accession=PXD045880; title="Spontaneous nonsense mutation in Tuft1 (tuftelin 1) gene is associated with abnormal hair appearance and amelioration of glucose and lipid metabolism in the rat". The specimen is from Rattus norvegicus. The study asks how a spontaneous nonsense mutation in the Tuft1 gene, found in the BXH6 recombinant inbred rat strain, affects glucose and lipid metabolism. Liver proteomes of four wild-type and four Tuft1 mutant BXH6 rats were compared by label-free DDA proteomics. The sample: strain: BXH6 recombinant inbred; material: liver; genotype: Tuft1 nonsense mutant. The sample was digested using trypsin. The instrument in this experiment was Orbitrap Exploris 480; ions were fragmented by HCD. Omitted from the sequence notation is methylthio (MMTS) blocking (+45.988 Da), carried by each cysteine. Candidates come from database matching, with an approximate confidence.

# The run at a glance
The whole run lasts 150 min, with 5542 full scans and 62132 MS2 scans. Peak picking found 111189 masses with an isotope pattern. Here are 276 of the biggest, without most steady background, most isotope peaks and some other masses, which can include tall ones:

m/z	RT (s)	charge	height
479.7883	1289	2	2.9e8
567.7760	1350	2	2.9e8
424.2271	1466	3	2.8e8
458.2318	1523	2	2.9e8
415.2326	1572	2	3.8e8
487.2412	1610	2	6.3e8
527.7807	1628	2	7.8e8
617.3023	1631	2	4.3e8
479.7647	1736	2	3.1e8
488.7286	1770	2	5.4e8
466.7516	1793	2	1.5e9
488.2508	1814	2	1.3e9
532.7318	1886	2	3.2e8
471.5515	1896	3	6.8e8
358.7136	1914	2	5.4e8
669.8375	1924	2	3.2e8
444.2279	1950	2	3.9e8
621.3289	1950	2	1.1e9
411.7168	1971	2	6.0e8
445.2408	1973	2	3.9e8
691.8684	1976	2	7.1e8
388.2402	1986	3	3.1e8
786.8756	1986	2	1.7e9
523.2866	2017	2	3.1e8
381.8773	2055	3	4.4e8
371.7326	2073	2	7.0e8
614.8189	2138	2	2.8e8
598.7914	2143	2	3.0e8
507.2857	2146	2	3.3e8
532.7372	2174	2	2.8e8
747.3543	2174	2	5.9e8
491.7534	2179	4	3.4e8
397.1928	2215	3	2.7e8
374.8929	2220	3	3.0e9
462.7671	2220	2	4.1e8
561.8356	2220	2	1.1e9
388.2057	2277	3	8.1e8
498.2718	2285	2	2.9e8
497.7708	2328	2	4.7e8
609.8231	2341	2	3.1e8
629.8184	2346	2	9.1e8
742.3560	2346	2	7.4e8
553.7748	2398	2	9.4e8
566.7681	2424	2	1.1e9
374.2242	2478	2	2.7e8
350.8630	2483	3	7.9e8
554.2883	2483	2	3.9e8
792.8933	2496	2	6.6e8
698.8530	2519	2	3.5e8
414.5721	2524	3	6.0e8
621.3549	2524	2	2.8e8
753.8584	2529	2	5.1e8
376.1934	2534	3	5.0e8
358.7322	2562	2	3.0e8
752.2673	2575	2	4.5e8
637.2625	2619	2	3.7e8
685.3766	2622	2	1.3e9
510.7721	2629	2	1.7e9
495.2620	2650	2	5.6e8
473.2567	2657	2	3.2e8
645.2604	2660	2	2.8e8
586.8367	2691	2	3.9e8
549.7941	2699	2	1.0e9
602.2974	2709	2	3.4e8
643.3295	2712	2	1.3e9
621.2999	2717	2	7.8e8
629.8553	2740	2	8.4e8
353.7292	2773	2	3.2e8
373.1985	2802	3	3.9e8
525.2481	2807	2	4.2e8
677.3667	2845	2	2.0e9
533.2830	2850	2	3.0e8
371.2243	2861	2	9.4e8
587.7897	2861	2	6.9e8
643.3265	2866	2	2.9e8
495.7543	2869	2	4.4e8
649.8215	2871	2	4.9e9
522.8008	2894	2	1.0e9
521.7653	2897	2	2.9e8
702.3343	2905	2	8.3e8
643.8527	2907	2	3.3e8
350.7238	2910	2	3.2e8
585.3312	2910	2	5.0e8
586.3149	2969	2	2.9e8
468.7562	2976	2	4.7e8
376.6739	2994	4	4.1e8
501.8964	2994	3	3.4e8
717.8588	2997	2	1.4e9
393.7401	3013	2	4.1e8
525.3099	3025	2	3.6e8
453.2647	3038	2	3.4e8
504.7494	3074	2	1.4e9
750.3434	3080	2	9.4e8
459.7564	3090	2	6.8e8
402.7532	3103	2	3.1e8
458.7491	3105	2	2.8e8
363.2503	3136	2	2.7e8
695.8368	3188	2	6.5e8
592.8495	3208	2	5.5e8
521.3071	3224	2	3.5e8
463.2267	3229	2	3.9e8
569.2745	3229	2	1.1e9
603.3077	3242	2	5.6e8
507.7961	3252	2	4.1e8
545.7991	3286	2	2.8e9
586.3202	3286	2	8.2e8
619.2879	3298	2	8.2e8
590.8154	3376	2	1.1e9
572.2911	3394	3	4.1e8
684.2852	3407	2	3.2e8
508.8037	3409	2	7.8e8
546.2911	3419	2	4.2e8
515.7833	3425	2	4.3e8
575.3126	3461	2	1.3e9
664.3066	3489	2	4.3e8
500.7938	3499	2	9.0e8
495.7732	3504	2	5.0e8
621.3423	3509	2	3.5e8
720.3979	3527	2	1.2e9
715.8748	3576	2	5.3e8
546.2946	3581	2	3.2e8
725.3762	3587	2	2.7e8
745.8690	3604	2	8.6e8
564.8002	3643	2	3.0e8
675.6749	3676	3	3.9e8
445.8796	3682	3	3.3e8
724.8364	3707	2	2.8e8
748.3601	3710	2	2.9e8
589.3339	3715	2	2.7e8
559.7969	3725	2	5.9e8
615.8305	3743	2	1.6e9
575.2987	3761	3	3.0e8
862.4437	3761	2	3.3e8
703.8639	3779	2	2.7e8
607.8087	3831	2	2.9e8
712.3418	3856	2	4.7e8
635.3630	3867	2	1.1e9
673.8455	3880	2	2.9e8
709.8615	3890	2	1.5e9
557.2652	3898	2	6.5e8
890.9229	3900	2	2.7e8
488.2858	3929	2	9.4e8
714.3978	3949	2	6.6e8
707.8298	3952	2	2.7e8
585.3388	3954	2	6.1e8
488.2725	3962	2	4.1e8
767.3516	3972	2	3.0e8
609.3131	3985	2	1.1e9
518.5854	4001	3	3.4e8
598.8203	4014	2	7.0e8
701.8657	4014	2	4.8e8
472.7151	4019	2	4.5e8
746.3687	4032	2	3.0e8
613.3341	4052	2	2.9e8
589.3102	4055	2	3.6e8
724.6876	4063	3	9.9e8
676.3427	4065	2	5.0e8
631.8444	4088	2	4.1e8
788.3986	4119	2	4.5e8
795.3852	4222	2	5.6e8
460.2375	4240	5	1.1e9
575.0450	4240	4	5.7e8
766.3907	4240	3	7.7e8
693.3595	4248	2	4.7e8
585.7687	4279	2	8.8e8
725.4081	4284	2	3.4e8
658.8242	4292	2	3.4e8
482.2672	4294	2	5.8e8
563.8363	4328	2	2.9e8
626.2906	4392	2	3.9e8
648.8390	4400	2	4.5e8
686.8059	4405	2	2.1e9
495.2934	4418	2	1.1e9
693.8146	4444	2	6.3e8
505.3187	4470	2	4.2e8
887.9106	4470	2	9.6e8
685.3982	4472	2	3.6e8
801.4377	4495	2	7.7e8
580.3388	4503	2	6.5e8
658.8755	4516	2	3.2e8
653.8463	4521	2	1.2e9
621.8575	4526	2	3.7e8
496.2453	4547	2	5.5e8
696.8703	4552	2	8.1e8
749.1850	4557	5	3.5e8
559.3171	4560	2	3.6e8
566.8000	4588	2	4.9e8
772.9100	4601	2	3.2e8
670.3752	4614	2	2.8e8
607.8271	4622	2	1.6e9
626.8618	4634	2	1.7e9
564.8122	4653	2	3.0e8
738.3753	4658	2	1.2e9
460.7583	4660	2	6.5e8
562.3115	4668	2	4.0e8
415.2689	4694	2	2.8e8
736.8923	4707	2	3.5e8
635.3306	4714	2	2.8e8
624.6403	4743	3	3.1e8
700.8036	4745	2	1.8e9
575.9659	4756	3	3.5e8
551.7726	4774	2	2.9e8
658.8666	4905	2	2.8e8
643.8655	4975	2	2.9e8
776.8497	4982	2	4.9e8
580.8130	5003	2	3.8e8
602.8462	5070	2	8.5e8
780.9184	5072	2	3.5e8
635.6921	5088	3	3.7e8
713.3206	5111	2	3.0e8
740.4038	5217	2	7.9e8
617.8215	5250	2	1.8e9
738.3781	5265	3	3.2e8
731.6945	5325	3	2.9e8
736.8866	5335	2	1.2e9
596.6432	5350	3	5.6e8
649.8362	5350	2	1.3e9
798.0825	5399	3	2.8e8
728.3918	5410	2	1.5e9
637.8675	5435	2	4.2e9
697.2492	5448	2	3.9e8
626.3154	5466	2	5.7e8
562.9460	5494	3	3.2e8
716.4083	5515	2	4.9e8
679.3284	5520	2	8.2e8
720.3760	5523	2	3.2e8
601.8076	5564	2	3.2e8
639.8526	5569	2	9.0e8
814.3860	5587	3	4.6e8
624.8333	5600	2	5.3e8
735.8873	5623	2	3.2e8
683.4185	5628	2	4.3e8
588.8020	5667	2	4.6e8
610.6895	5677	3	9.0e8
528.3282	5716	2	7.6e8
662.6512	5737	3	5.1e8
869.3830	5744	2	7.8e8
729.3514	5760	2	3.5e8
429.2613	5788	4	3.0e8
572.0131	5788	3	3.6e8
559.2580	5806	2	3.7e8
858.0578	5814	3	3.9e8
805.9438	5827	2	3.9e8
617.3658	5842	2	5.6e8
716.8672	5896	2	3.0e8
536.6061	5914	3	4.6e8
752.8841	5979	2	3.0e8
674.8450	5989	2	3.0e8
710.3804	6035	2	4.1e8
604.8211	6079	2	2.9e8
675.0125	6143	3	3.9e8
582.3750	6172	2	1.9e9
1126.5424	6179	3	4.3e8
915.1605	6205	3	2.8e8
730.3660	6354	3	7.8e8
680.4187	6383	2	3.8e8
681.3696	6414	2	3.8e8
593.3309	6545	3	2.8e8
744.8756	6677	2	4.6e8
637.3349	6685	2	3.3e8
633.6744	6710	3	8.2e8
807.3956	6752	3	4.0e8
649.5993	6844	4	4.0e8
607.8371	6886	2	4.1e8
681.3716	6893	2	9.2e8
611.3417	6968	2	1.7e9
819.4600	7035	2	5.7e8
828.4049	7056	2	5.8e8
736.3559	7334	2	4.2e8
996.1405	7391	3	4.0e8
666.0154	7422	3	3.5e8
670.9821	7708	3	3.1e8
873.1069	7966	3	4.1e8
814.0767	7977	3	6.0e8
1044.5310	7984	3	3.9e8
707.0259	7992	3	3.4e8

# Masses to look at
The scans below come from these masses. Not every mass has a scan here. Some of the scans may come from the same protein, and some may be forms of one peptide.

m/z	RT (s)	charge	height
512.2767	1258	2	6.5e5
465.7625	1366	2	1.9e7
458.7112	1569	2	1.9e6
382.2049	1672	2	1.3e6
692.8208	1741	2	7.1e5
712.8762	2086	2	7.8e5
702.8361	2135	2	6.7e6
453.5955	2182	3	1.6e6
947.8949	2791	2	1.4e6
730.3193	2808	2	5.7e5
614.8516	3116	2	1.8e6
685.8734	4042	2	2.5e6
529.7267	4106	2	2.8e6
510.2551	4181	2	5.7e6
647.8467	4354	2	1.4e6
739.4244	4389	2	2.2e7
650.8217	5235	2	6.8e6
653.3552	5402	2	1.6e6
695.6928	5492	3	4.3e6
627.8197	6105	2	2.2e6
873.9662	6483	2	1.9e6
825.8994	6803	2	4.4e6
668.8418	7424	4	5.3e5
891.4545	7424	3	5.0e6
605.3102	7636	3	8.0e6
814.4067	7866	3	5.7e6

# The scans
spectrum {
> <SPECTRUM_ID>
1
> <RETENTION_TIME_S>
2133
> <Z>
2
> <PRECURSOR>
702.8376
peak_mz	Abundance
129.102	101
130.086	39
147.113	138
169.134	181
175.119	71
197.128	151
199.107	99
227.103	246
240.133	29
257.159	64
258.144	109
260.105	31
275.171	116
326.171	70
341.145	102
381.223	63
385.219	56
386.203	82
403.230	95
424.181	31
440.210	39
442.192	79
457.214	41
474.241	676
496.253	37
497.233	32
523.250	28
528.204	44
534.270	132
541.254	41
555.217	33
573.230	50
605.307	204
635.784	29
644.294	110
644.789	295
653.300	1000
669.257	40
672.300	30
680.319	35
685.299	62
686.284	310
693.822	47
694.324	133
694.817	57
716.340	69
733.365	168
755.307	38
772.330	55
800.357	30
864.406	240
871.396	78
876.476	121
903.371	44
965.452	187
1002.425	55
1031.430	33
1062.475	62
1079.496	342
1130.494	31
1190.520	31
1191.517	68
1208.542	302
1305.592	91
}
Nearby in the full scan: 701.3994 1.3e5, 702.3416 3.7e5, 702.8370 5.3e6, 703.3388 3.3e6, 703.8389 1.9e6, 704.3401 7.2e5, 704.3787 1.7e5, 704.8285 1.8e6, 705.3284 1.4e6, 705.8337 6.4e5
Sequence: VPENTMQAMQQK [99%]
Protein: Alpha-actinin-1 (Actn1, Q9Z1P2)
Peak annotations: 653.300 y11++ | 1079.496 y9 | 1208.542 y10 | 644.789 y11-NH3++ | 227.103 internal PE | 864.406 y7 | 605.307 y5 | 965.452 y8 | 169.134 a2 | 733.365 y6 | 197.128 b2 | 147.113 y1 | 694.324 parent-NH3++ | 534.270 y4 | 275.171 y2 | 644.294 y11-H2O++ | 258.144 y2-NH3 | 341.145 internal PEN | 129.102 y1-H2O | 199.107 internal PE-CO | 403.230 y3 | 1305.592 y11 | 386.203 y3-NH3 | 442.192 internal PENT | 871.396 b8 | 326.171 b3 | 716.340 y6-NH3 | 1191.517 y10-NH3 | 257.159 y2-H2O | 1062.475 y9-NH3 | 385.219 y3-H2O | 573.230 internal PENTM | 693.822 parent-H2O++ | 130.086 y1-NH3 | 440.210 b4 | 1130.494 b10 | 1190.520 y10-H2O | 260.105 internal MQ | 672.300 b6 | 800.357 b7 | 523.250 b5-H2O

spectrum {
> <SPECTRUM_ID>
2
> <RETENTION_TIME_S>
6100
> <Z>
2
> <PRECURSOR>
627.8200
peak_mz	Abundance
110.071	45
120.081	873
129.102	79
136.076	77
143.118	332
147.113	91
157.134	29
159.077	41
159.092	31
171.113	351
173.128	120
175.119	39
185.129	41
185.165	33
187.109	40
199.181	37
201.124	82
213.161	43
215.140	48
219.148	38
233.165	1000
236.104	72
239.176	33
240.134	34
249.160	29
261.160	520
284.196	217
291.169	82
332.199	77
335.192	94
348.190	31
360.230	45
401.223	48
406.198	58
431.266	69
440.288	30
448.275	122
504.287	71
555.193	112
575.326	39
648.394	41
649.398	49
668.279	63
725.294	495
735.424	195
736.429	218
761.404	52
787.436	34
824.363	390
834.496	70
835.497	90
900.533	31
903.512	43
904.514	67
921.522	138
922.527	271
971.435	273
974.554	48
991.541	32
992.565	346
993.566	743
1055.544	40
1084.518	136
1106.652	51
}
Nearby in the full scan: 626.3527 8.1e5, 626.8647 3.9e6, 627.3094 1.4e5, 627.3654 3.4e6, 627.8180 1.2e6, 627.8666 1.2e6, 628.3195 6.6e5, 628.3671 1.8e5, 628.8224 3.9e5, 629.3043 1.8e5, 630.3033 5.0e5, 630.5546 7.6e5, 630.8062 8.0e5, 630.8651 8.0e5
Sequence: AVLFVGLCDSGK [99%]
Protein: Signal recognition particle receptor subunit beta (Q7TP24)
Peak annotations: 120.081 F immonium | 725.294 y7 | 824.363 y8 | 171.113 b2 | 143.118 a2 | 971.435 y9 | 284.196 b3 | 1084.518 y10 | 555.193 y5 | 147.113 y1 | 291.169 y3 | 129.102 y1-H2O | 431.266 b4 | 668.279 y6 | 406.198 y4 | 360.230 internal VLF | 187.109 y2-NH3
Another precursor seems to contribute: FLASVSTVLTSK/2 at m/z 626.87, with 261.160 b2 | 332.199 b3 | 335.192 y3 | 448.275 y4 | 648.394 y6 | 735.424 y7 | 834.496 y8 | 921.522 y9 | 992.565 y10

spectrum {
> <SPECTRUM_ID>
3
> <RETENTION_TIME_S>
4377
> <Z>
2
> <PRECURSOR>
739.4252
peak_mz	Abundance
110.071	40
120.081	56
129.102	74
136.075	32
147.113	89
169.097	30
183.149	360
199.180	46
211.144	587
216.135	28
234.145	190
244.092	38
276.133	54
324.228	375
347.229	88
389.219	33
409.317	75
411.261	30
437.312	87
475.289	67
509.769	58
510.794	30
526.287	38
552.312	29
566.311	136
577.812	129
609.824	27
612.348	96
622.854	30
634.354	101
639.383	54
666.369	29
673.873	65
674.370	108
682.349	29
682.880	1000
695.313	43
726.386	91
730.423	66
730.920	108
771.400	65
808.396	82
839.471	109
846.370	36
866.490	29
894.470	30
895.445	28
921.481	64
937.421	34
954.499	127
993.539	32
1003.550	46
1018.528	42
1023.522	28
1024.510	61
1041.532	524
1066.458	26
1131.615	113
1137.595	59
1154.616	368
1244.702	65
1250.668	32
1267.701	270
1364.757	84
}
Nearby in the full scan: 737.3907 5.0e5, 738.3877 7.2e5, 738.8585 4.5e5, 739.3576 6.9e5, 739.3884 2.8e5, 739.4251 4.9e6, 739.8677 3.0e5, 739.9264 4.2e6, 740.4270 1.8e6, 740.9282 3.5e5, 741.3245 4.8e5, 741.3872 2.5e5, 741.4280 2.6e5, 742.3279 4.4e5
Sequence: IPLLSDLNHQISK [99%]
Protein: Peroxiredoxin-4 (Prdx4, Q9Z0V5)
Peak annotations: 682.880 y12++ | 211.144 b2 | 1041.532 y9 | 324.228 b3 | 1154.616 y10 | 183.149 a2 | 1267.701 y11 | 234.145 y2 | 566.311 b10++ | 577.812 y10++ | 954.499 y8 | 1131.615 b10 | 839.471 y7 | 730.920 parent-H2O++ 13C | 674.370 y12-NH3++ | 634.354 y11++ | 612.348 y5 | 726.386 y6 | 147.113 y1 | 347.229 y3 | 437.312 b4 | 1364.757 y12 | 409.317 a4 | 129.102 y1-H2O | 475.289 y4 | 730.423 parent-H2O++ | 1244.702 b11 | 673.873 y12-H2O++ | 1024.510 y9-NH3 | 1137.595 y10-NH3 | 1003.550 b9 | 110.071 H immonium | 526.287 internal PLLSD | 1250.668 y11-NH3 | 411.261 internal PLLS | 622.854 b11++ | 866.490 b8 | 666.369 b12++ | 216.135 y2-H2O | 1023.522 y9-H2O

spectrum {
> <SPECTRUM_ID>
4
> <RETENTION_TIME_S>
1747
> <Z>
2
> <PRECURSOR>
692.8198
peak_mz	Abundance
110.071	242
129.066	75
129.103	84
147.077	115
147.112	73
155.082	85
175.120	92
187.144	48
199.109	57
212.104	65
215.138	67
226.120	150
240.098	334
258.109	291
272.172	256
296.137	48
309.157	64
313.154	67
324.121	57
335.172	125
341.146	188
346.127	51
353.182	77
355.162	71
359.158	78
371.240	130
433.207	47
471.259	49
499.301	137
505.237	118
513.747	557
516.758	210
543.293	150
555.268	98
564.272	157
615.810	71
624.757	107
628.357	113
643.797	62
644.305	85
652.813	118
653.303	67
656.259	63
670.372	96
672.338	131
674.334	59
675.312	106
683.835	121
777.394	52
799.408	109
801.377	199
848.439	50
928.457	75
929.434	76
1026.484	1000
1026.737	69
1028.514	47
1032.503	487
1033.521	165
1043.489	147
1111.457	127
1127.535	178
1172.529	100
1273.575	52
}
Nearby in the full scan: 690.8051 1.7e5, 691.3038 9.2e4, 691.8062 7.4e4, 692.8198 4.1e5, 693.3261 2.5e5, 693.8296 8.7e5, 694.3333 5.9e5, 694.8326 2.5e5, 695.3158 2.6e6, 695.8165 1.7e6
Sequence: EQTPQEEGDVPR [99%]
Protein: Golgi membrane protein 1 (Golm1, A0ABK0M4C4)
Peak annotations: 1026.484 y9 | 513.747 y9++ | 240.098 b2-H2O | 258.109 b2 | 272.172 y2 | 801.377 y7 | 341.146 b3-H2O | 1127.535 y10 | 564.272 y10++ | 226.120 internal PQ | 543.293 y5 | 672.338 y6 | 371.240 y3 | 505.237 y9-NH3++ | 555.268 y10-H2O++ | 175.120 y1 | 359.158 b3 | 929.434 y8 | 355.162 internal PQE | 199.109 internal TP

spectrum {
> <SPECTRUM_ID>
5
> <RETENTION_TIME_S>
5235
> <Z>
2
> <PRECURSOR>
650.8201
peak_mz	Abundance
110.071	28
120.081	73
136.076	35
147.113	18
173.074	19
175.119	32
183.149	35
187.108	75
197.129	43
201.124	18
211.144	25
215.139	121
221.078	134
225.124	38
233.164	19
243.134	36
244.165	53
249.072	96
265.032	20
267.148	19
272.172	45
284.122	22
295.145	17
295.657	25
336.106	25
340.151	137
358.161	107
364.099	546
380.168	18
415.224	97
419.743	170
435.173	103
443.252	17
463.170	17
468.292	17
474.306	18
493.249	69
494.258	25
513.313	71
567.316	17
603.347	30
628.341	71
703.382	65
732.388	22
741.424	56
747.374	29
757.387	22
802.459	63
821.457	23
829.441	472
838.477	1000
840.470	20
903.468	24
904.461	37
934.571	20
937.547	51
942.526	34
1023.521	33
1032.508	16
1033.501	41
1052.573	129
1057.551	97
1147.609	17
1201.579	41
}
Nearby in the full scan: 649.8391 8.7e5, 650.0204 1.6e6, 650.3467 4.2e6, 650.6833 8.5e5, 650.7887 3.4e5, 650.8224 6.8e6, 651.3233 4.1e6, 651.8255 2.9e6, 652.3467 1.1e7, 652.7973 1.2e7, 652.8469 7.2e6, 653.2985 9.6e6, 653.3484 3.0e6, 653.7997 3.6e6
Sequence: VCDVPLDQLPR [90%]
Protein: Phosphoglycerate mutase (Bpgm, Q7TP58)
Peak annotations: 838.477 y7 | 364.099 b3 | 419.743 y7++ | 221.078 a2 | 1052.573 y9 | 435.173 a4 | 249.072 b2 | 628.341 y5 | 513.313 y4 | 741.424 y6 | 937.547 y8 | 272.172 y2 | 197.129 internal VP | 1201.579 y10 | 183.149 internal PL-CO | 175.119 y1 | 211.144 internal PL | 336.106 a3 | 821.457 y7-NH3 | 265.032 internal CD | 463.170 b4 | 567.316 internal PLDQL
Another precursor seems to contribute: ELDLPEELVSR/2 at m/z 650.35, with 243.134 b2 | 358.161 b3 | 474.306 y4 | 603.347 y5 | 732.388 y6 | 829.441 y7 | 942.526 y8 | 1057.551 y9

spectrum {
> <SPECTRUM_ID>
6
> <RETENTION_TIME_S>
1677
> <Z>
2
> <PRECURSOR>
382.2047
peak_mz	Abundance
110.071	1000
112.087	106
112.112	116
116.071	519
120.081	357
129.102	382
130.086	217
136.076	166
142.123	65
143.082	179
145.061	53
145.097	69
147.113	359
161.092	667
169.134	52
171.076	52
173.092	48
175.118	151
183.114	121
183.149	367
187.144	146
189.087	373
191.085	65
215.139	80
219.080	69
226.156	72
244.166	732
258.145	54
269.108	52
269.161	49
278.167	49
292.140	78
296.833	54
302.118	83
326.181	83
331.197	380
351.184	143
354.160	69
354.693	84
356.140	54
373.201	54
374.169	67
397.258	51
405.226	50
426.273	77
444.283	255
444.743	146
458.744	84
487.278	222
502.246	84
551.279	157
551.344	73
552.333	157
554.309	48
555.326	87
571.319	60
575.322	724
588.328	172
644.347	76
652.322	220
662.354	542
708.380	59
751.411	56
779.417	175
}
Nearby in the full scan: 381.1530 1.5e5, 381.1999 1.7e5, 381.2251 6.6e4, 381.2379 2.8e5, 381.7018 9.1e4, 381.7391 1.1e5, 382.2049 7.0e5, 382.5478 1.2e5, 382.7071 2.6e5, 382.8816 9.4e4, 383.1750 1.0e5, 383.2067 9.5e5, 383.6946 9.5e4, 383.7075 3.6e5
Sequence: TSMLSPK [98%]
Protein: Vacuolar protein sorting-associated protein 35 (Vps35, A0A8I6AI89)
Peak annotations: 244.166 y2 | 575.322 y5 | 161.092 a2 | 662.354 y6 | 129.102 y1-H2O | 331.197 y3 | 189.087 b2 | 147.113 y1 | 444.283 y4 | 130.086 y1-NH3 | 302.118 b3-H2O | 426.273 y4-H2O | 644.347 y6-H2O | 226.156 y2-H2O | 373.201 parent-H2O++ | 171.076 b2-H2O

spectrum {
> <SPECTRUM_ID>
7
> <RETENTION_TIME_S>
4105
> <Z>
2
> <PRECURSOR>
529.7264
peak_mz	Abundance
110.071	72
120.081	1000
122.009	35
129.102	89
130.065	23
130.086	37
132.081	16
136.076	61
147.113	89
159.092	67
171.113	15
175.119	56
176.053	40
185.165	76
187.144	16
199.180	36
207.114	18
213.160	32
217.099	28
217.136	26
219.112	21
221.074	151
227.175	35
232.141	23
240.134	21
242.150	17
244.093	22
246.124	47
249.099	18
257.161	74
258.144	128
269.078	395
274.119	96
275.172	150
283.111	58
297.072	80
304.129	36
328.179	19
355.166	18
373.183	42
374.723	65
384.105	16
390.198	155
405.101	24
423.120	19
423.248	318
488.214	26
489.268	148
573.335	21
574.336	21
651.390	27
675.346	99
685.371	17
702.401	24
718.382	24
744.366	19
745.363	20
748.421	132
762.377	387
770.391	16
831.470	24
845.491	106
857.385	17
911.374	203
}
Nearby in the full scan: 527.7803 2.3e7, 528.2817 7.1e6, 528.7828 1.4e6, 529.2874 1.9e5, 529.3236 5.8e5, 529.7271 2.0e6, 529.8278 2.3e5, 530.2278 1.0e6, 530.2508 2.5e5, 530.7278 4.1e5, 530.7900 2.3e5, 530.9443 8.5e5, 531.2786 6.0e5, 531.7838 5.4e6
Sequence: FCSWVDQK [99%]
Protein: Phosphoglycerate mutase (Bpgm, Q7TP58)
Peak annotations: 120.081 F immonium | 269.078 a2 | 762.377 y6 | 911.374 y7 | 390.198 y3 | 275.172 y2 | 489.268 y4 | 258.144 y2-NH3 | 675.346 y5 | 274.119 internal SW | 129.102 y1-H2O | 147.113 y1 | 297.072 b2 | 257.161 y2-H2O | 159.092 W immonium | 246.124 internal SW-CO | 373.183 y6-NH3++ | 130.086 y1-NH3 | 488.214 internal SWVD | 244.093 internal DQ | 744.366 y6-H2O | 384.105 b3

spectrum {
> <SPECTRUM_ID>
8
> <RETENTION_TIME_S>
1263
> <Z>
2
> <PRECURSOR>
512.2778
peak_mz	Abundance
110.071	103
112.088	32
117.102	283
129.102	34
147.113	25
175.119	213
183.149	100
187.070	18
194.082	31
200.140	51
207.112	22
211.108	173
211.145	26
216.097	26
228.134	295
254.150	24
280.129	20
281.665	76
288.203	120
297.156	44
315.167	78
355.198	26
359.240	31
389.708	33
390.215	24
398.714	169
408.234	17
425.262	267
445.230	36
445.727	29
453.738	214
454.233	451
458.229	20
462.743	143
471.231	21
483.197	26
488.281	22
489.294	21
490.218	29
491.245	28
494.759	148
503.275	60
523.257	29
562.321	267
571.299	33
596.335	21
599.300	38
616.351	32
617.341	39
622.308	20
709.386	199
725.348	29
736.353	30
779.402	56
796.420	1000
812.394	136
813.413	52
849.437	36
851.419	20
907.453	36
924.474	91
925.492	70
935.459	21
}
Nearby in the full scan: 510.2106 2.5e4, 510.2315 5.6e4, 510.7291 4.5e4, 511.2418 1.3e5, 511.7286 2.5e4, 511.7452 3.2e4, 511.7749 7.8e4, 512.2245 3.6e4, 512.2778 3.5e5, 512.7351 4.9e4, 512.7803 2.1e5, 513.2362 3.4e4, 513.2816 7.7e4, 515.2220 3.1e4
Sequence: VQSFQMKR [70%]
Protein: Vacuolar protein sorting-associated protein 35 (Vps35, A0A8I6AI89), if the peptide is right
Peak annotations: 796.420 y6 | 454.233 y7-NH3++ | 228.134 b2 | 562.321 y4 | 453.738 y7-H2O++ | 175.119 y1 | 709.386 y5 | 211.108 b2-NH3 | 398.714 y6++ | 462.743 y7++ | 924.474 y7 | 315.167 b3 | 281.665 y4++ | 503.275 parent-H2O++ | 779.402 y6-NH3 | 200.140 a2 | 297.156 b3-H2O | 849.437 b7 | 907.453 y7-NH3 | 389.708 y6-H2O++ | 112.088 R-NH3 immonium | 355.198 y5++

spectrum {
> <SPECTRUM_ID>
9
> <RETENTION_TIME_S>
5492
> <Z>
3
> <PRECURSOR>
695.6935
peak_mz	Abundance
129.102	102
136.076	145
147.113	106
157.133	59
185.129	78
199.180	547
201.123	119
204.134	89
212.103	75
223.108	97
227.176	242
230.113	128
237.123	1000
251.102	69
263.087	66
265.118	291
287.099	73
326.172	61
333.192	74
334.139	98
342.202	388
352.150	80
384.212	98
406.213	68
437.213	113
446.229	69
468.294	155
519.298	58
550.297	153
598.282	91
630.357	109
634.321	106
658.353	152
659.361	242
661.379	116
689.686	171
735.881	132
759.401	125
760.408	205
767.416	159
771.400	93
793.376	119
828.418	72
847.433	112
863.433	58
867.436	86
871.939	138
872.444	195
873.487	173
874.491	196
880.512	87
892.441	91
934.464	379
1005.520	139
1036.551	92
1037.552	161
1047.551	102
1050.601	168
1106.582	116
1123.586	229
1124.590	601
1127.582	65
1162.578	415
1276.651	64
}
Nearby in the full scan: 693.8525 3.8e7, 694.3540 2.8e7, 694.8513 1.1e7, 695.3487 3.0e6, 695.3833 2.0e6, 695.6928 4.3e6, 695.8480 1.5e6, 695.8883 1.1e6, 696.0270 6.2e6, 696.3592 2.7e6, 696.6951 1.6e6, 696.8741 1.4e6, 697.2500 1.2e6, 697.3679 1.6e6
Sequence: QTISNACGTIGLIHAIANNK [99%]
Protein: Ubiquitin carboxyl-terminal hydrolase isozyme L3 (Uchl3, Q91Y78)
Peak annotations: 872.444 y17++ 13C | 689.686 parent-H2O+++ | 1050.601 y10 | 767.416 y7 | 871.939 y17++ | 735.881 y14++ | 230.113 b2 | 661.379 y13++ | 847.433 b17-NH3++ | 630.357 y6 | 147.113 y1 | 129.102 y1-H2O | 384.212 y7++ | 771.400 y15++ | 598.282 b6-NH3 | 880.512 y8 | 212.103 b2-H2O | 828.418 y16++ | 446.229 y4 | 326.172 b3-NH3 | 863.433 y17-NH3++

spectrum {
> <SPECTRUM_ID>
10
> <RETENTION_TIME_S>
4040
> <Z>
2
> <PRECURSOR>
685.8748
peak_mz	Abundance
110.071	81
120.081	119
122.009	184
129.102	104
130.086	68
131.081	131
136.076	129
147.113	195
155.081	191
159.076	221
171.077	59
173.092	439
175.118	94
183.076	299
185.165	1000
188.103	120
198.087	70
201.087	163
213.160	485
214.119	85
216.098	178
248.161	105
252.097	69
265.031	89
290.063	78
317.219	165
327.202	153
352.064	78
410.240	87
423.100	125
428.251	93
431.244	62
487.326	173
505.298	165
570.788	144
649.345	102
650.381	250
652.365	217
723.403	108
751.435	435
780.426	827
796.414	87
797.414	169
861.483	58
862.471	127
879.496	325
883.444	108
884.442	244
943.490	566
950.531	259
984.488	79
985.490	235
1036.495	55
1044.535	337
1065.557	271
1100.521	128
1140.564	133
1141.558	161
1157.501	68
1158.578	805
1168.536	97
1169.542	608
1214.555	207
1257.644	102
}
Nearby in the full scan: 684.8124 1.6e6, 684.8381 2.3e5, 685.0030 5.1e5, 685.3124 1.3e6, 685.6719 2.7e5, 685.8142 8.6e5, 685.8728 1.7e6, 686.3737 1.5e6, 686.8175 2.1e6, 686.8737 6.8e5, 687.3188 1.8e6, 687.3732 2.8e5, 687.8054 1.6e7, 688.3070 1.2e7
Sequence: IVNTYGAFGSITK [99%]
Protein: Lipase maturation factor (rCG_34458, A6HD36)
Peak annotations: 185.165 a2 | 780.426 y8 | 1158.578 y11 | 943.490 y9 | 213.160 b2 | 1044.535 y10 | 652.365 y6 | 147.113 y1 | 216.098 internal NT | 505.298 y5 | 1141.558 y11-NH3 | 327.202 b3 | 570.788 y11-H2O++ | 1140.564 y11-H2O | 136.076 Y immonium | 188.103 internal NT-CO | 120.081 F immonium | 723.403 y7 | 248.161 y2 | 129.102 y1-H2O | 1257.644 y12 | 428.251 b4 | 410.240 b4-H2O | 214.119 internal VN | 198.087 internal NT-H2O | 130.086 y1-NH3

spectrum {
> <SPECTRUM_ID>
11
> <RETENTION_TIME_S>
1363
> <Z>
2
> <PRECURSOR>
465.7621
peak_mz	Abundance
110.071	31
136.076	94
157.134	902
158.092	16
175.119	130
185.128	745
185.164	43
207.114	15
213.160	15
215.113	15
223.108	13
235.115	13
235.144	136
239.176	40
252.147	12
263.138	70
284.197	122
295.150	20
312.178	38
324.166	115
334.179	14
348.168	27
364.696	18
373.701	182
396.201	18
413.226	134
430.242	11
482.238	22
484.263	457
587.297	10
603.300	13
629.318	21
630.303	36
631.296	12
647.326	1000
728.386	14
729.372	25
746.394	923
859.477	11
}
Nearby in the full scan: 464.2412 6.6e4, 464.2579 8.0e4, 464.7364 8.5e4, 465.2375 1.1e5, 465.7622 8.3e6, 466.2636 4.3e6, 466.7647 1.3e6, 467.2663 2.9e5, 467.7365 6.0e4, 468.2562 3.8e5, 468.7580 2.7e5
Sequence: AIVYATHR [99%]
Protein: Proteasome subunit beta type-8 (Psmb8, P28064)
Peak annotations: 647.326 y5 | 746.394 y6 | 157.134 a2 | 185.128 b2 | 484.263 y4 | 373.701 y6++ | 235.144 internal VY-CO | 413.226 y3 | 175.119 y1 | 284.197 b3 | 324.166 y5++ | 136.076 Y immonium | 263.138 internal VY | 185.164 internal IV-CO | 312.178 y2 | 630.303 y5-NH3 | 110.071 H immonium | 729.372 y6-NH3 | 629.318 y5-H2O | 295.150 y2-NH3 | 364.696 y6-H2O++ | 396.201 y3-NH3 | 158.092 y1-NH3 | 213.160 internal IV | 728.386 y6-H2O | 859.477 y7 | 430.242 y7++

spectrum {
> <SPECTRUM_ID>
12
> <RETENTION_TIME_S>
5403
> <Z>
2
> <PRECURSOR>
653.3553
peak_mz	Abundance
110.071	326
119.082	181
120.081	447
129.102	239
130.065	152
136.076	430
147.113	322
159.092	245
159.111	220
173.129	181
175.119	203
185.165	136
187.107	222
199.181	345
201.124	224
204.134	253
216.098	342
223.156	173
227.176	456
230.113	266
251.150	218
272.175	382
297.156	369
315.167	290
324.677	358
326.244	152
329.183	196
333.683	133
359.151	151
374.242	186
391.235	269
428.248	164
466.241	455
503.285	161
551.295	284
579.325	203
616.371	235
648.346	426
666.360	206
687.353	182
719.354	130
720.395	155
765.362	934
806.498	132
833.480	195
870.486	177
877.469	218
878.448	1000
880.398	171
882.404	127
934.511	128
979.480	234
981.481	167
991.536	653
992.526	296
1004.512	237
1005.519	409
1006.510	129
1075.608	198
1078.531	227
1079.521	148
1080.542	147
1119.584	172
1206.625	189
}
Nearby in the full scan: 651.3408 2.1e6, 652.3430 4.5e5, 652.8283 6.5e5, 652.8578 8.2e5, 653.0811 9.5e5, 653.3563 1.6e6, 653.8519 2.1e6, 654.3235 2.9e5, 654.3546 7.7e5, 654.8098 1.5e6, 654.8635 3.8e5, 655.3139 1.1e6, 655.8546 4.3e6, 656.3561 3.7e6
Sequence: VSQLLCLENIK [90%]
Protein: ADP-ribosylation factor-like protein 6 (Arl6, A0ABK0LT77)
Peak annotations: 878.448 y7 | 765.362 y6 | 991.536 y8 | 297.156 b3-H2O | 147.113 y1 | 315.167 b3 | 551.295 y9-H2O++ | 129.102 y1-H2O | 616.371 y5 | 187.107 b2 | 159.111 a2 | 329.183 internal SQL | 1206.625 y10 | 374.242 y3 | 1119.584 y9 | 428.248 b4 | 503.285 y4

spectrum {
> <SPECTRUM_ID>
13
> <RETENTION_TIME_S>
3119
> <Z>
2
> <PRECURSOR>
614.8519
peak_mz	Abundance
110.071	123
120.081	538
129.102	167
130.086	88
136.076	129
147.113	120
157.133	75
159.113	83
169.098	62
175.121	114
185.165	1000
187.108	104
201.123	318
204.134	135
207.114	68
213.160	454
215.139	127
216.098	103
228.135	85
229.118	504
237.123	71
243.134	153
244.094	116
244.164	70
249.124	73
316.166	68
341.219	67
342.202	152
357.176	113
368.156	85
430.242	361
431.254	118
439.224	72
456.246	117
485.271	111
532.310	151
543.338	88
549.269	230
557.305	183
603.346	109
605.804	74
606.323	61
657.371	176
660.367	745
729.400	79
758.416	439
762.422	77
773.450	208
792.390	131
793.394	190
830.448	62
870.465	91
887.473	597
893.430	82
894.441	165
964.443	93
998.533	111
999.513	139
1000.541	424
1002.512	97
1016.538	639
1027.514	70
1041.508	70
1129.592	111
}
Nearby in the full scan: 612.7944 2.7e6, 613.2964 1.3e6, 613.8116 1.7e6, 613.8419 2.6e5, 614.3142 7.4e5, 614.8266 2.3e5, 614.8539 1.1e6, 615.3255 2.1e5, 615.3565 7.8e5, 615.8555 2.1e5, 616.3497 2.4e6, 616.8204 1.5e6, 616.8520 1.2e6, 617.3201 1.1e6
Sequence: VIENLGATNLGK [99%]
Protein: Glycine N-acyltransferase-like protein Keg1 (Keg1, Q9Z2Y0)
Peak annotations: 185.165 a2 | 660.367 y7 | 1016.538 y10 | 213.160 b2 | 773.450 y8 | 129.102 y1-H2O | 342.202 b3 | 532.310 y5 | 999.513 y10-NH3 | 204.134 y2 | 147.113 y1 | 456.246 b4 | 357.176 internal IEN | 998.533 y10-H2O | 603.346 y6 | 187.108 y2-NH3 | 870.465 y9-NH3 | 130.086 y1-NH3

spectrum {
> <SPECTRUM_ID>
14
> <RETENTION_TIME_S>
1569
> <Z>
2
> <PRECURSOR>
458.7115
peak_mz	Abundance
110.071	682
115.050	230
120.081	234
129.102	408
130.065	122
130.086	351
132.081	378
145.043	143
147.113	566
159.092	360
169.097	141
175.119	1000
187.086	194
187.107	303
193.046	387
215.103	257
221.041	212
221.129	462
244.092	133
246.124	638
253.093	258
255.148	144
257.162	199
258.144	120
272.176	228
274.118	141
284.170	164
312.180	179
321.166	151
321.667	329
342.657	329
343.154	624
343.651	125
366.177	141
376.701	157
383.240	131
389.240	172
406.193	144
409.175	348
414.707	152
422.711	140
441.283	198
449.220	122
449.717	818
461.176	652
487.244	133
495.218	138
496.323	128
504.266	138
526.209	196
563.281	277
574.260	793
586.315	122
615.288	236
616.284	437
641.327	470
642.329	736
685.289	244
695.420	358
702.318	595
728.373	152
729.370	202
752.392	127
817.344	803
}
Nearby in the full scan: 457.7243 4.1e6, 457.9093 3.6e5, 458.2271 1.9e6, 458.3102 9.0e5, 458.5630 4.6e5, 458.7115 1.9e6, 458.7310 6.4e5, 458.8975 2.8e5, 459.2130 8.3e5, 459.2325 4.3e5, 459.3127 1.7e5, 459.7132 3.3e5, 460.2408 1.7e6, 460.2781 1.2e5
Sequence: VDQICHR [99%]
Protein: SUMO-activating enzyme subunit 1 (Sae1, Q6AXQ0)
Peak annotations: 175.119 y1 | 817.344 y6 | 574.260 y4 | 110.071 H immonium | 461.176 y3 | 702.318 y5 | 409.175 y6++ | 187.107 a2 | 215.103 b2 | 685.289 y5-NH3 | 312.180 y2
Another precursor seems to contribute: SWHDIEK/2 at m/z 457.73, with 147.113 y1 | 274.118 b2 | 389.240 y3 | 504.266 y4 | 526.209 b4 | 641.327 y5

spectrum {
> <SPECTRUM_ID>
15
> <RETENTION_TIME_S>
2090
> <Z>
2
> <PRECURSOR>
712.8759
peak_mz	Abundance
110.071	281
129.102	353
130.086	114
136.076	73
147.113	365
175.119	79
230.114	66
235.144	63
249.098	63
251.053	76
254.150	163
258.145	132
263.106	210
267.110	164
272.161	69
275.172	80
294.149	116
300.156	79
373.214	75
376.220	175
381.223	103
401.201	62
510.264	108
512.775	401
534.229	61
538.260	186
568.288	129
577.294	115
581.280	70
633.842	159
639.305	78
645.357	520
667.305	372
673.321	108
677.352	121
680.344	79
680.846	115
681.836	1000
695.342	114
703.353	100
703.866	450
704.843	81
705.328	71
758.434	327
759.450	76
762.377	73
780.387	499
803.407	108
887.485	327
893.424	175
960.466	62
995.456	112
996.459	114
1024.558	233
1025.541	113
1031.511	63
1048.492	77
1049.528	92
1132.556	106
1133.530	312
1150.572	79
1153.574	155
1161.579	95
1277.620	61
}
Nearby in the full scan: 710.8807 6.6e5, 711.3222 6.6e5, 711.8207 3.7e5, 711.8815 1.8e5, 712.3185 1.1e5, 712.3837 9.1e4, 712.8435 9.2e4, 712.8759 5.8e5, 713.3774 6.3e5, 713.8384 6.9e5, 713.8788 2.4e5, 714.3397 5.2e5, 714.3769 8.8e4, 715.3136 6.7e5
Sequence: ASIEHELPTATQK [99%]
Protein: Protein phosphatase 1 regulatory subunit 21 (Ppp1r21, F1LYZ8)
Peak annotations: 645.357 y6 | 780.387 b7 | 703.866 parent-H2O++ | 512.775 y9++ | 667.305 b6 | 147.113 y1 | 129.102 y1-H2O | 758.434 y7 | 887.485 y8 | 110.071 H immonium | 1024.558 y9 | 538.260 b5 | 376.220 y3 | 267.110 internal EH | 254.150 b3-H2O | 633.842 y11++ | 1153.574 y10 | 258.145 y2-NH3 | 568.288 y10-H2O++ | 677.352 y12++ | 577.294 y10++ | 130.086 y1-NH3 | 510.264 a5 | 1132.556 b11-H2O | 1049.528 b10 | 275.172 y2 | 1150.572 b11 | 639.305 a6 | 762.377 b7-H2O | 272.161 b3 | 230.114 internal TQ | 1031.511 b10-H2O | 249.098 internal EH-H2O | 401.201 b4 | 960.466 b9-H2O

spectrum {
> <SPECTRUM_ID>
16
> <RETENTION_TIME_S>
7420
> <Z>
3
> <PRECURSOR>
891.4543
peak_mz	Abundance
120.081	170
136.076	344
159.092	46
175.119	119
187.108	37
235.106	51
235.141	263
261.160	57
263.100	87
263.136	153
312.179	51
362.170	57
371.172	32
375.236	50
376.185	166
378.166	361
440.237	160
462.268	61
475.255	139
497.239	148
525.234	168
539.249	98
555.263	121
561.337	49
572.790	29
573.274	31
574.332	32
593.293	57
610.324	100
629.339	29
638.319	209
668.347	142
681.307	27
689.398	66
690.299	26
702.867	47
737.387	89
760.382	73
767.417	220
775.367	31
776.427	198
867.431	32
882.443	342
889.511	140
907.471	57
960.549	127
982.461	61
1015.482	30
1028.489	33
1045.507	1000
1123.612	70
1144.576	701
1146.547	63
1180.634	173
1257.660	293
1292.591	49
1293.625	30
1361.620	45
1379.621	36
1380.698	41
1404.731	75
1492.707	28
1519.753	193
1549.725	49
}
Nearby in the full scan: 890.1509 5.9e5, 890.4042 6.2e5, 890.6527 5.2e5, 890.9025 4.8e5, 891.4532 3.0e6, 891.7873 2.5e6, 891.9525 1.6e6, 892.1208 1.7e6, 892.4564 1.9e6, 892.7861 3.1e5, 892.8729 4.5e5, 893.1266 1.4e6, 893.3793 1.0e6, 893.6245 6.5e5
Sequence: DVDGRPVQDYFSLGYALSQVSSLR [99%]
Protein: Dehydrogenase/reductase SDR family member 1 (Dhrs1, F7F1T8)
Peak annotations: 136.076 Y immonium | 776.427 y7 | 1180.634 y11 | 120.081 F immonium | 889.511 y8 | 960.549 y9 | 175.119 y1 | 1123.612 y10 | 689.398 y6 | 462.268 y4 | 982.461 b9 | 375.236 y3 | 1549.725 b14 | 561.337 y5 | 1292.591 b11 | 1361.620 b12-H2O | 187.108 a2 | 1379.621 b12 | 867.431 b8 | 775.367 b14++ | 1492.707 b13 | 681.307 b12-H2O++

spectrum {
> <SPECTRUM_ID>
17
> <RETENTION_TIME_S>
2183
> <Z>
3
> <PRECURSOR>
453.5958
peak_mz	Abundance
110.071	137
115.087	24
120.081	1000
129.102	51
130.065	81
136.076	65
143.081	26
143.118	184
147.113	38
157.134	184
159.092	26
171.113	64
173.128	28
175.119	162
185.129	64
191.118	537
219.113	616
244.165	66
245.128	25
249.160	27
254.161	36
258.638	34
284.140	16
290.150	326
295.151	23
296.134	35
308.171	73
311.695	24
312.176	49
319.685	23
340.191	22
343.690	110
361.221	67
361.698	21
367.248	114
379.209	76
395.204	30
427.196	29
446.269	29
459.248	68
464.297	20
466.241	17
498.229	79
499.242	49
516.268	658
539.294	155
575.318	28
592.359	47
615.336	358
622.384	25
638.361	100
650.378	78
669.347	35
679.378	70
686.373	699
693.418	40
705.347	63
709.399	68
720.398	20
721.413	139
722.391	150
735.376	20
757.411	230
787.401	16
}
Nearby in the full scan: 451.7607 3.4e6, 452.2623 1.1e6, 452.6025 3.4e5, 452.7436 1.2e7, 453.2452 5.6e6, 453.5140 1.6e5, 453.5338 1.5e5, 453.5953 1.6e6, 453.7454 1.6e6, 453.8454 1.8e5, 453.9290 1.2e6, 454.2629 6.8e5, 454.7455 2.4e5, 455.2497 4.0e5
Sequence: RPLPWAVSAHPK [99%]
Protein: Methylenetetrahydrofolate reductase (Mthfr, A6IU41)
Peak annotations: 191.118 y3++ | 175.119 b3-H2O++ | 539.294 y5 | 721.413 b6 | 110.071 H immonium | 367.248 b3 | 638.361 y6 | 650.378 b5 | 709.399 y7 | 244.165 y2 | 129.102 y1-H2O | 693.418 a6 | 147.113 y1 | 254.161 b2 | 296.134 internal SAH | 395.204 internal VSAH | 159.092 W immonium | 622.384 a5 | 319.685 y6++ | 464.297 b4

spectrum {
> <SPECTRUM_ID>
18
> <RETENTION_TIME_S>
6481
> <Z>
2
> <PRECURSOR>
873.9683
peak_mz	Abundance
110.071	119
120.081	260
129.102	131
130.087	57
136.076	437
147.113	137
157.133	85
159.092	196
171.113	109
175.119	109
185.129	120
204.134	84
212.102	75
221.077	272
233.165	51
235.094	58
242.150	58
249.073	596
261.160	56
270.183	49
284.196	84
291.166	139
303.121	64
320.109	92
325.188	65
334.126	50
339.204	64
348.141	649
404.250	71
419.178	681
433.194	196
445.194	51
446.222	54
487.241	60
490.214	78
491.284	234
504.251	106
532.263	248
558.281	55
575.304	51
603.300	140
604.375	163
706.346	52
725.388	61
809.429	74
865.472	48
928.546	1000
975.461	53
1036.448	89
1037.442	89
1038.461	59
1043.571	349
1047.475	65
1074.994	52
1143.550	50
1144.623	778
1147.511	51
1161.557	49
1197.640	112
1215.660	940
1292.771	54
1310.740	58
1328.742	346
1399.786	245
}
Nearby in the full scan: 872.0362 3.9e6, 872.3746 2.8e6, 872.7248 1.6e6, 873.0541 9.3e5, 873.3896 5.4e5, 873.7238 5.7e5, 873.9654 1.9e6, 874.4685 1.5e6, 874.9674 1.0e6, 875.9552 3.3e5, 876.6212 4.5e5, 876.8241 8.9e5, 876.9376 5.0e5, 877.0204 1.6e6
Sequence: CVVALATDPNILSLSGK [90%]
Protein: Dehydrogenase/reductase SDR family member 1 (Dhrs1, F7F1T8)
Peak annotations: 928.546 y9 | 1215.660 y12 | 1144.623 y11 | 419.178 b4 | 348.141 b3 | 249.073 b2 | 1043.571 y10 | 1328.742 y13 | 221.077 a2 | 532.263 b5 | 1399.786 y14 | 491.284 y5 | 603.300 b6 | 291.166 y3 | 147.113 y1 | 129.102 y1-H2O | 185.129 internal AL | 1197.640 y12-H2O | 171.113 internal VA | 157.133 internal AL-CO | 284.196 internal VAL | 204.134 y2 | 212.102 internal PN | 404.250 y4 | 325.188 internal PNI | 1310.740 y13-H2O | 130.087 y1-NH3 | 575.304 a6 | 1143.550 b11 | 270.183 internal VVA

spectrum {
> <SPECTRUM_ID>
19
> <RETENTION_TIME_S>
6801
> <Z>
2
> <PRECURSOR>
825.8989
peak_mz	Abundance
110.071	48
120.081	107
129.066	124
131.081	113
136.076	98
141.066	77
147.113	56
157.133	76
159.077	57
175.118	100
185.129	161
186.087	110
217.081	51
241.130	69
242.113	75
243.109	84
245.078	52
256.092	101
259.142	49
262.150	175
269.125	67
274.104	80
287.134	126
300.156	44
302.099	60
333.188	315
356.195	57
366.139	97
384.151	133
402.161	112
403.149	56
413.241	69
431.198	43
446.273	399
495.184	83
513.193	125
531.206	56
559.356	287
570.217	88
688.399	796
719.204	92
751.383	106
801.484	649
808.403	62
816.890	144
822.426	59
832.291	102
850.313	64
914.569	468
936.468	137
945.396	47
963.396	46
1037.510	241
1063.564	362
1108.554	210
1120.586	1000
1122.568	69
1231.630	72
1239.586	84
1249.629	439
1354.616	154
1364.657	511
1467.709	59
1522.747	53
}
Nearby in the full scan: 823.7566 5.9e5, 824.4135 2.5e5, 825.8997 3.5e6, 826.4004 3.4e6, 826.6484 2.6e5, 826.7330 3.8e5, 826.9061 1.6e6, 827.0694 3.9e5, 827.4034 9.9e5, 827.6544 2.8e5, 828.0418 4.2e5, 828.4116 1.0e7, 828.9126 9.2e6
Sequence: GAGTDEGCLIEILASR [99%]
Protein: Annexin A4 (Anxa4, P55260)
Peak annotations: 1120.586 y10 | 688.399 y6 | 801.484 y7 | 1364.657 y12 | 914.569 y8 | 1249.629 y11 | 446.273 y4 | 1063.564 y9 | 333.188 y3 | 559.356 y5 | 262.150 y2 | 185.129 internal LA | 816.890 parent-H2O++ | 384.151 b5-H2O | 287.134 b4 | 513.193 b6-H2O | 129.066 b2 | 131.081 internal GT-CO | 402.161 b5 | 186.087 b3 | 832.291 b9-H2O | 256.092 internal GTD-H2O | 175.118 y1 | 570.217 b7-H2O | 274.104 internal GTD | 141.066 internal GT-H2O | 157.133 internal LA-CO | 1231.630 y11-H2O | 269.125 b4-H2O | 850.313 b9 | 302.099 internal DEG | 159.077 internal GT | 531.206 b6 | 403.149 internal GTDE | 245.078 internal DE | 217.081 internal TD | 259.142 a4 | 963.396 b10

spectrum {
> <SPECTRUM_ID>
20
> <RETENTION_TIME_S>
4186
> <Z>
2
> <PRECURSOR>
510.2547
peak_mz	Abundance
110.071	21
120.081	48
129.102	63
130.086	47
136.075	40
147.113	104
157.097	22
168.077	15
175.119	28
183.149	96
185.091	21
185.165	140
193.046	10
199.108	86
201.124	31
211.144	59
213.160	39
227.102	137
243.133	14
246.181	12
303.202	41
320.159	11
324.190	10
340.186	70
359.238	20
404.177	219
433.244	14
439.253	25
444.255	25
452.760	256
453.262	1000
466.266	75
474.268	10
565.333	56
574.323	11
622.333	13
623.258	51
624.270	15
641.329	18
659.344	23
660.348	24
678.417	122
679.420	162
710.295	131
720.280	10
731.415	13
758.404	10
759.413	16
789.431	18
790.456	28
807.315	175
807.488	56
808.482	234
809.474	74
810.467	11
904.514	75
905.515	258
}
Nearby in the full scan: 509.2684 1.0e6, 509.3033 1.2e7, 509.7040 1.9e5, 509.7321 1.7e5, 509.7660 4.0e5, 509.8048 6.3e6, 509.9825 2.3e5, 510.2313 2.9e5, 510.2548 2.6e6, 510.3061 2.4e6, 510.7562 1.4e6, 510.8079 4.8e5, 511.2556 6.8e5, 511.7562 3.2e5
Sequence: VLPSCDLAR [90%]
Protein: Dehydrogenase/reductase SDR family member 1 (Dhrs1, F7F1T8)
Peak annotations: 404.177 y7++ | 185.165 a2 | 710.295 y6 | 623.258 y5 | 213.160 b2 | 175.119 y1 | 359.238 y3 | 474.268 y4

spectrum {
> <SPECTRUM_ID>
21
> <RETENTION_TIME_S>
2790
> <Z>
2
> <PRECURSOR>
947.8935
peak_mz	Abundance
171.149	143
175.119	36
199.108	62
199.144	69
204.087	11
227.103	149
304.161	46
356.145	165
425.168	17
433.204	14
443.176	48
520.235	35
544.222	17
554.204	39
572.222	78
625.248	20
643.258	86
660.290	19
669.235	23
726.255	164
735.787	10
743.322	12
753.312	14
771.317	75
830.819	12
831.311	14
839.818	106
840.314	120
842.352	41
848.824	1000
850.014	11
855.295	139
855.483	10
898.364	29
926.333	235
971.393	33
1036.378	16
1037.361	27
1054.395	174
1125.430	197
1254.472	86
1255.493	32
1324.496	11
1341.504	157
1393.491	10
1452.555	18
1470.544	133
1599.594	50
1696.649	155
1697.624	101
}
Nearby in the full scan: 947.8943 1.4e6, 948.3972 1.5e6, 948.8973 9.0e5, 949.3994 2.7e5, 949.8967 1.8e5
Sequence: VVPEESEAQAEGCSEER [99%]
Protein: H/ACA ribonucleoprotein complex subunit 2 (Nhp2, A6HE60)
Peak annotations: 848.824 y15++ | 926.333 y8 | 1125.430 y10 | 1054.395 y9 | 356.145 internal PEE | 726.255 y6 | 1341.504 y12 | 1696.649 y15 | 227.103 internal PE | 171.149 a2 | 855.295 y7 | 1470.544 y13 | 840.314 y15-NH3++ | 839.818 y15-H2O++ | 1254.472 y11 | 643.258 internal PEESEA | 572.222 internal PEESE | 199.144 b2 | 199.108 internal PE-CO | 1599.594 y14 | 443.176 internal PEES | 304.161 y2 | 175.119 y1 | 520.235 y4 | 898.364 y16++ | 1037.361 y9-NH3 | 669.235 y5 | 1036.378 y9-H2O | 433.204 y3

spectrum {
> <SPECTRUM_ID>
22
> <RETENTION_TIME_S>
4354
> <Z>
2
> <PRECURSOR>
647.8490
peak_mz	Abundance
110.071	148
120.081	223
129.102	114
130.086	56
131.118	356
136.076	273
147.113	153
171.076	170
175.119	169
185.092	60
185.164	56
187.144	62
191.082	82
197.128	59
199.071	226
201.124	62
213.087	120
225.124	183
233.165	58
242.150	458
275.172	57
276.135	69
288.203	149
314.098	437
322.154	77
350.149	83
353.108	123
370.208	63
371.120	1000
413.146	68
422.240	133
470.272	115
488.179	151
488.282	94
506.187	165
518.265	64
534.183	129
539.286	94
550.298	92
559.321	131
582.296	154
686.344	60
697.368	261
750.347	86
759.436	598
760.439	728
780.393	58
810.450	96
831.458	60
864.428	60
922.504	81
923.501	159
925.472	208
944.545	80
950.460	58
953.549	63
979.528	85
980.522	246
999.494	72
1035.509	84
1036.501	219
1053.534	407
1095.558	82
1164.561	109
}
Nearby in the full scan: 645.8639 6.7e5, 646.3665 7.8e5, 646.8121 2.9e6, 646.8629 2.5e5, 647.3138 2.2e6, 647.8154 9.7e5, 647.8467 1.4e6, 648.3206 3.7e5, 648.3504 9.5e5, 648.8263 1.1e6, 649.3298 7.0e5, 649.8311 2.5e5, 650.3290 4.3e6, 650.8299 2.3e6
Sequence: LQQDIFQFQK [99%]
Protein: Golgi membrane protein 1 (Golm1, A0ABK0M4C4)
Peak annotations: 242.150 b2 | 1053.534 y8 | 697.368 y5 | 120.081 F immonium | 1036.501 y8-NH3 | 925.472 y7 | 225.124 b2-NH3 | 582.296 y9-H2O++ | 147.113 y1 | 422.240 y3 | 129.102 y1-H2O | 1164.561 y9-NH3 | 810.450 y6 | 550.298 y4 | 518.265 y8-H2O++ | 370.208 b3 | 275.172 y2 | 130.086 y1-NH3

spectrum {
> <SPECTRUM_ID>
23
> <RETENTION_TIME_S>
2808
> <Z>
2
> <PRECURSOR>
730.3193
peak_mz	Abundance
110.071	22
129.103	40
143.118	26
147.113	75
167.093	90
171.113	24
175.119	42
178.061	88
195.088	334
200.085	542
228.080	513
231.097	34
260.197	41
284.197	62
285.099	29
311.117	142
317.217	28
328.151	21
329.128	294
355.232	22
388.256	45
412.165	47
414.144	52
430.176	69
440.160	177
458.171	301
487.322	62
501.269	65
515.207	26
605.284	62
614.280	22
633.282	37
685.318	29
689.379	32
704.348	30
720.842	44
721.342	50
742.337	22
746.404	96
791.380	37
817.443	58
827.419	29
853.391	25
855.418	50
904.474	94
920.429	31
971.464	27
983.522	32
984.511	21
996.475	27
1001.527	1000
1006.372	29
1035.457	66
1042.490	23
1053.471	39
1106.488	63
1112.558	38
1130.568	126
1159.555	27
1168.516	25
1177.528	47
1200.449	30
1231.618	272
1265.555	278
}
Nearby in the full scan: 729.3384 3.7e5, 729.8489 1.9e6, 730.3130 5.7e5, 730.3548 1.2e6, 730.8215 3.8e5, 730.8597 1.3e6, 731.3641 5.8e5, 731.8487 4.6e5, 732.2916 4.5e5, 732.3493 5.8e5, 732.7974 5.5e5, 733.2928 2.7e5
Sequence: GHPDAESFEDDLK [99%]
Protein: Methylenetetrahydrofolate reductase (Mthfr, A6IU41)
Peak annotations: 195.088 b2 | 1265.555 y11 | 167.093 a2 | 147.113 y1 | 1035.457 y9-H2O | 412.165 b8-H2O++ | 260.197 y2 | 129.103 y1-H2O | 1053.471 y9 | 633.282 y11++ | 1200.449 b11 | 853.391 y7 | 1168.516 y10 | 110.071 H immonium

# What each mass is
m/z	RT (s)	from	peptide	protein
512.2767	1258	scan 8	VQSFQMKR (uncertain)	Vps35, if the peptide is right
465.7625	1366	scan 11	AIVYATHR	Psmb8
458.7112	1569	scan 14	VDQICHR	Sae1
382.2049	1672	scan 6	TSMLSPK	Vps35
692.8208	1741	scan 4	EQTPQEEGDVPR	Golm1
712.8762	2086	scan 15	ASIEHELPTATQK	Ppp1r21
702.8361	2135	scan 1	VPENTMQAMQQK	Actn1
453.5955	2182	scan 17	RPLPWAVSAHPK	Mthfr
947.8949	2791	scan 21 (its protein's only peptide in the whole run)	VVPEESEAQAEGCSEER	Nhp2 (rests on one peptide)
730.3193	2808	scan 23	GHPDAESFEDDLK	Mthfr
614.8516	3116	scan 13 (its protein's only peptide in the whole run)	VIENLGATNLGK	Keg1 (rests on one peptide)
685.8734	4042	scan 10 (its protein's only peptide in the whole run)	IVNTYGAFGSITK	Lipase maturation factor (A6HD36) (rests on one peptide)
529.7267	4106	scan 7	FCSWVDQK	Bpgm
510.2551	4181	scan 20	VLPSCDLAR	Dhrs1
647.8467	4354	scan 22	LQQDIFQFQK	Golm1
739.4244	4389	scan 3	IPLLSDLNHQISK	Prdx4
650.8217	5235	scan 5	VCDVPLDQLPR	Bpgm
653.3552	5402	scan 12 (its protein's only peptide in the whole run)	VSQLLCLENIK	Arl6 (rests on one peptide)
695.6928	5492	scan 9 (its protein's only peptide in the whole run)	QTISNACGTIGLIHAIANNK	Uchl3 (rests on one peptide)
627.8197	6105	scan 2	AVLFVGLCDSGK	Signal recognition particle receptor subunit beta (Q7TP24)
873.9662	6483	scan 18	CVVALATDPNILSLSGK	Dhrs1
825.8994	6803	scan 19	GAGTDEGCLIEILASR	Anxa4
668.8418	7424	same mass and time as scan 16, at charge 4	DVDGRPVQDYFSLGYALSQVSSLR	Dhrs1
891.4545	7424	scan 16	DVDGRPVQDYFSLGYALSQVSSLR	Dhrs1
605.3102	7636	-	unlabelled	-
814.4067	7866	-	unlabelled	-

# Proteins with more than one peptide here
- Scans 4 and 22: 2 peptides of Golgi membrane protein 1 (Golm1, A0ABK0M4C4). These scans cover residues 210-219 and 286-297 of its 559 residues.
- Scans 5 and 7: 2 peptides of Phosphoglycerate mutase (Bpgm, Q7TP58). These scans cover residues 22-29 and 144-154 of its 395 residues.
- Scans 16, 18 and 20: 3 peptides of Dehydrogenase/reductase SDR family member 1 (Dhrs1, F7F1T8). These scans cover residues 235-260 and 266-289 of its 313 residues.
- Scans 17 and 23: 2 peptides of Methylenetetrahydrofolate reductase (Mthfr, A6IU41). These scans cover residues 240-252 and 385-396 of its 695 residues.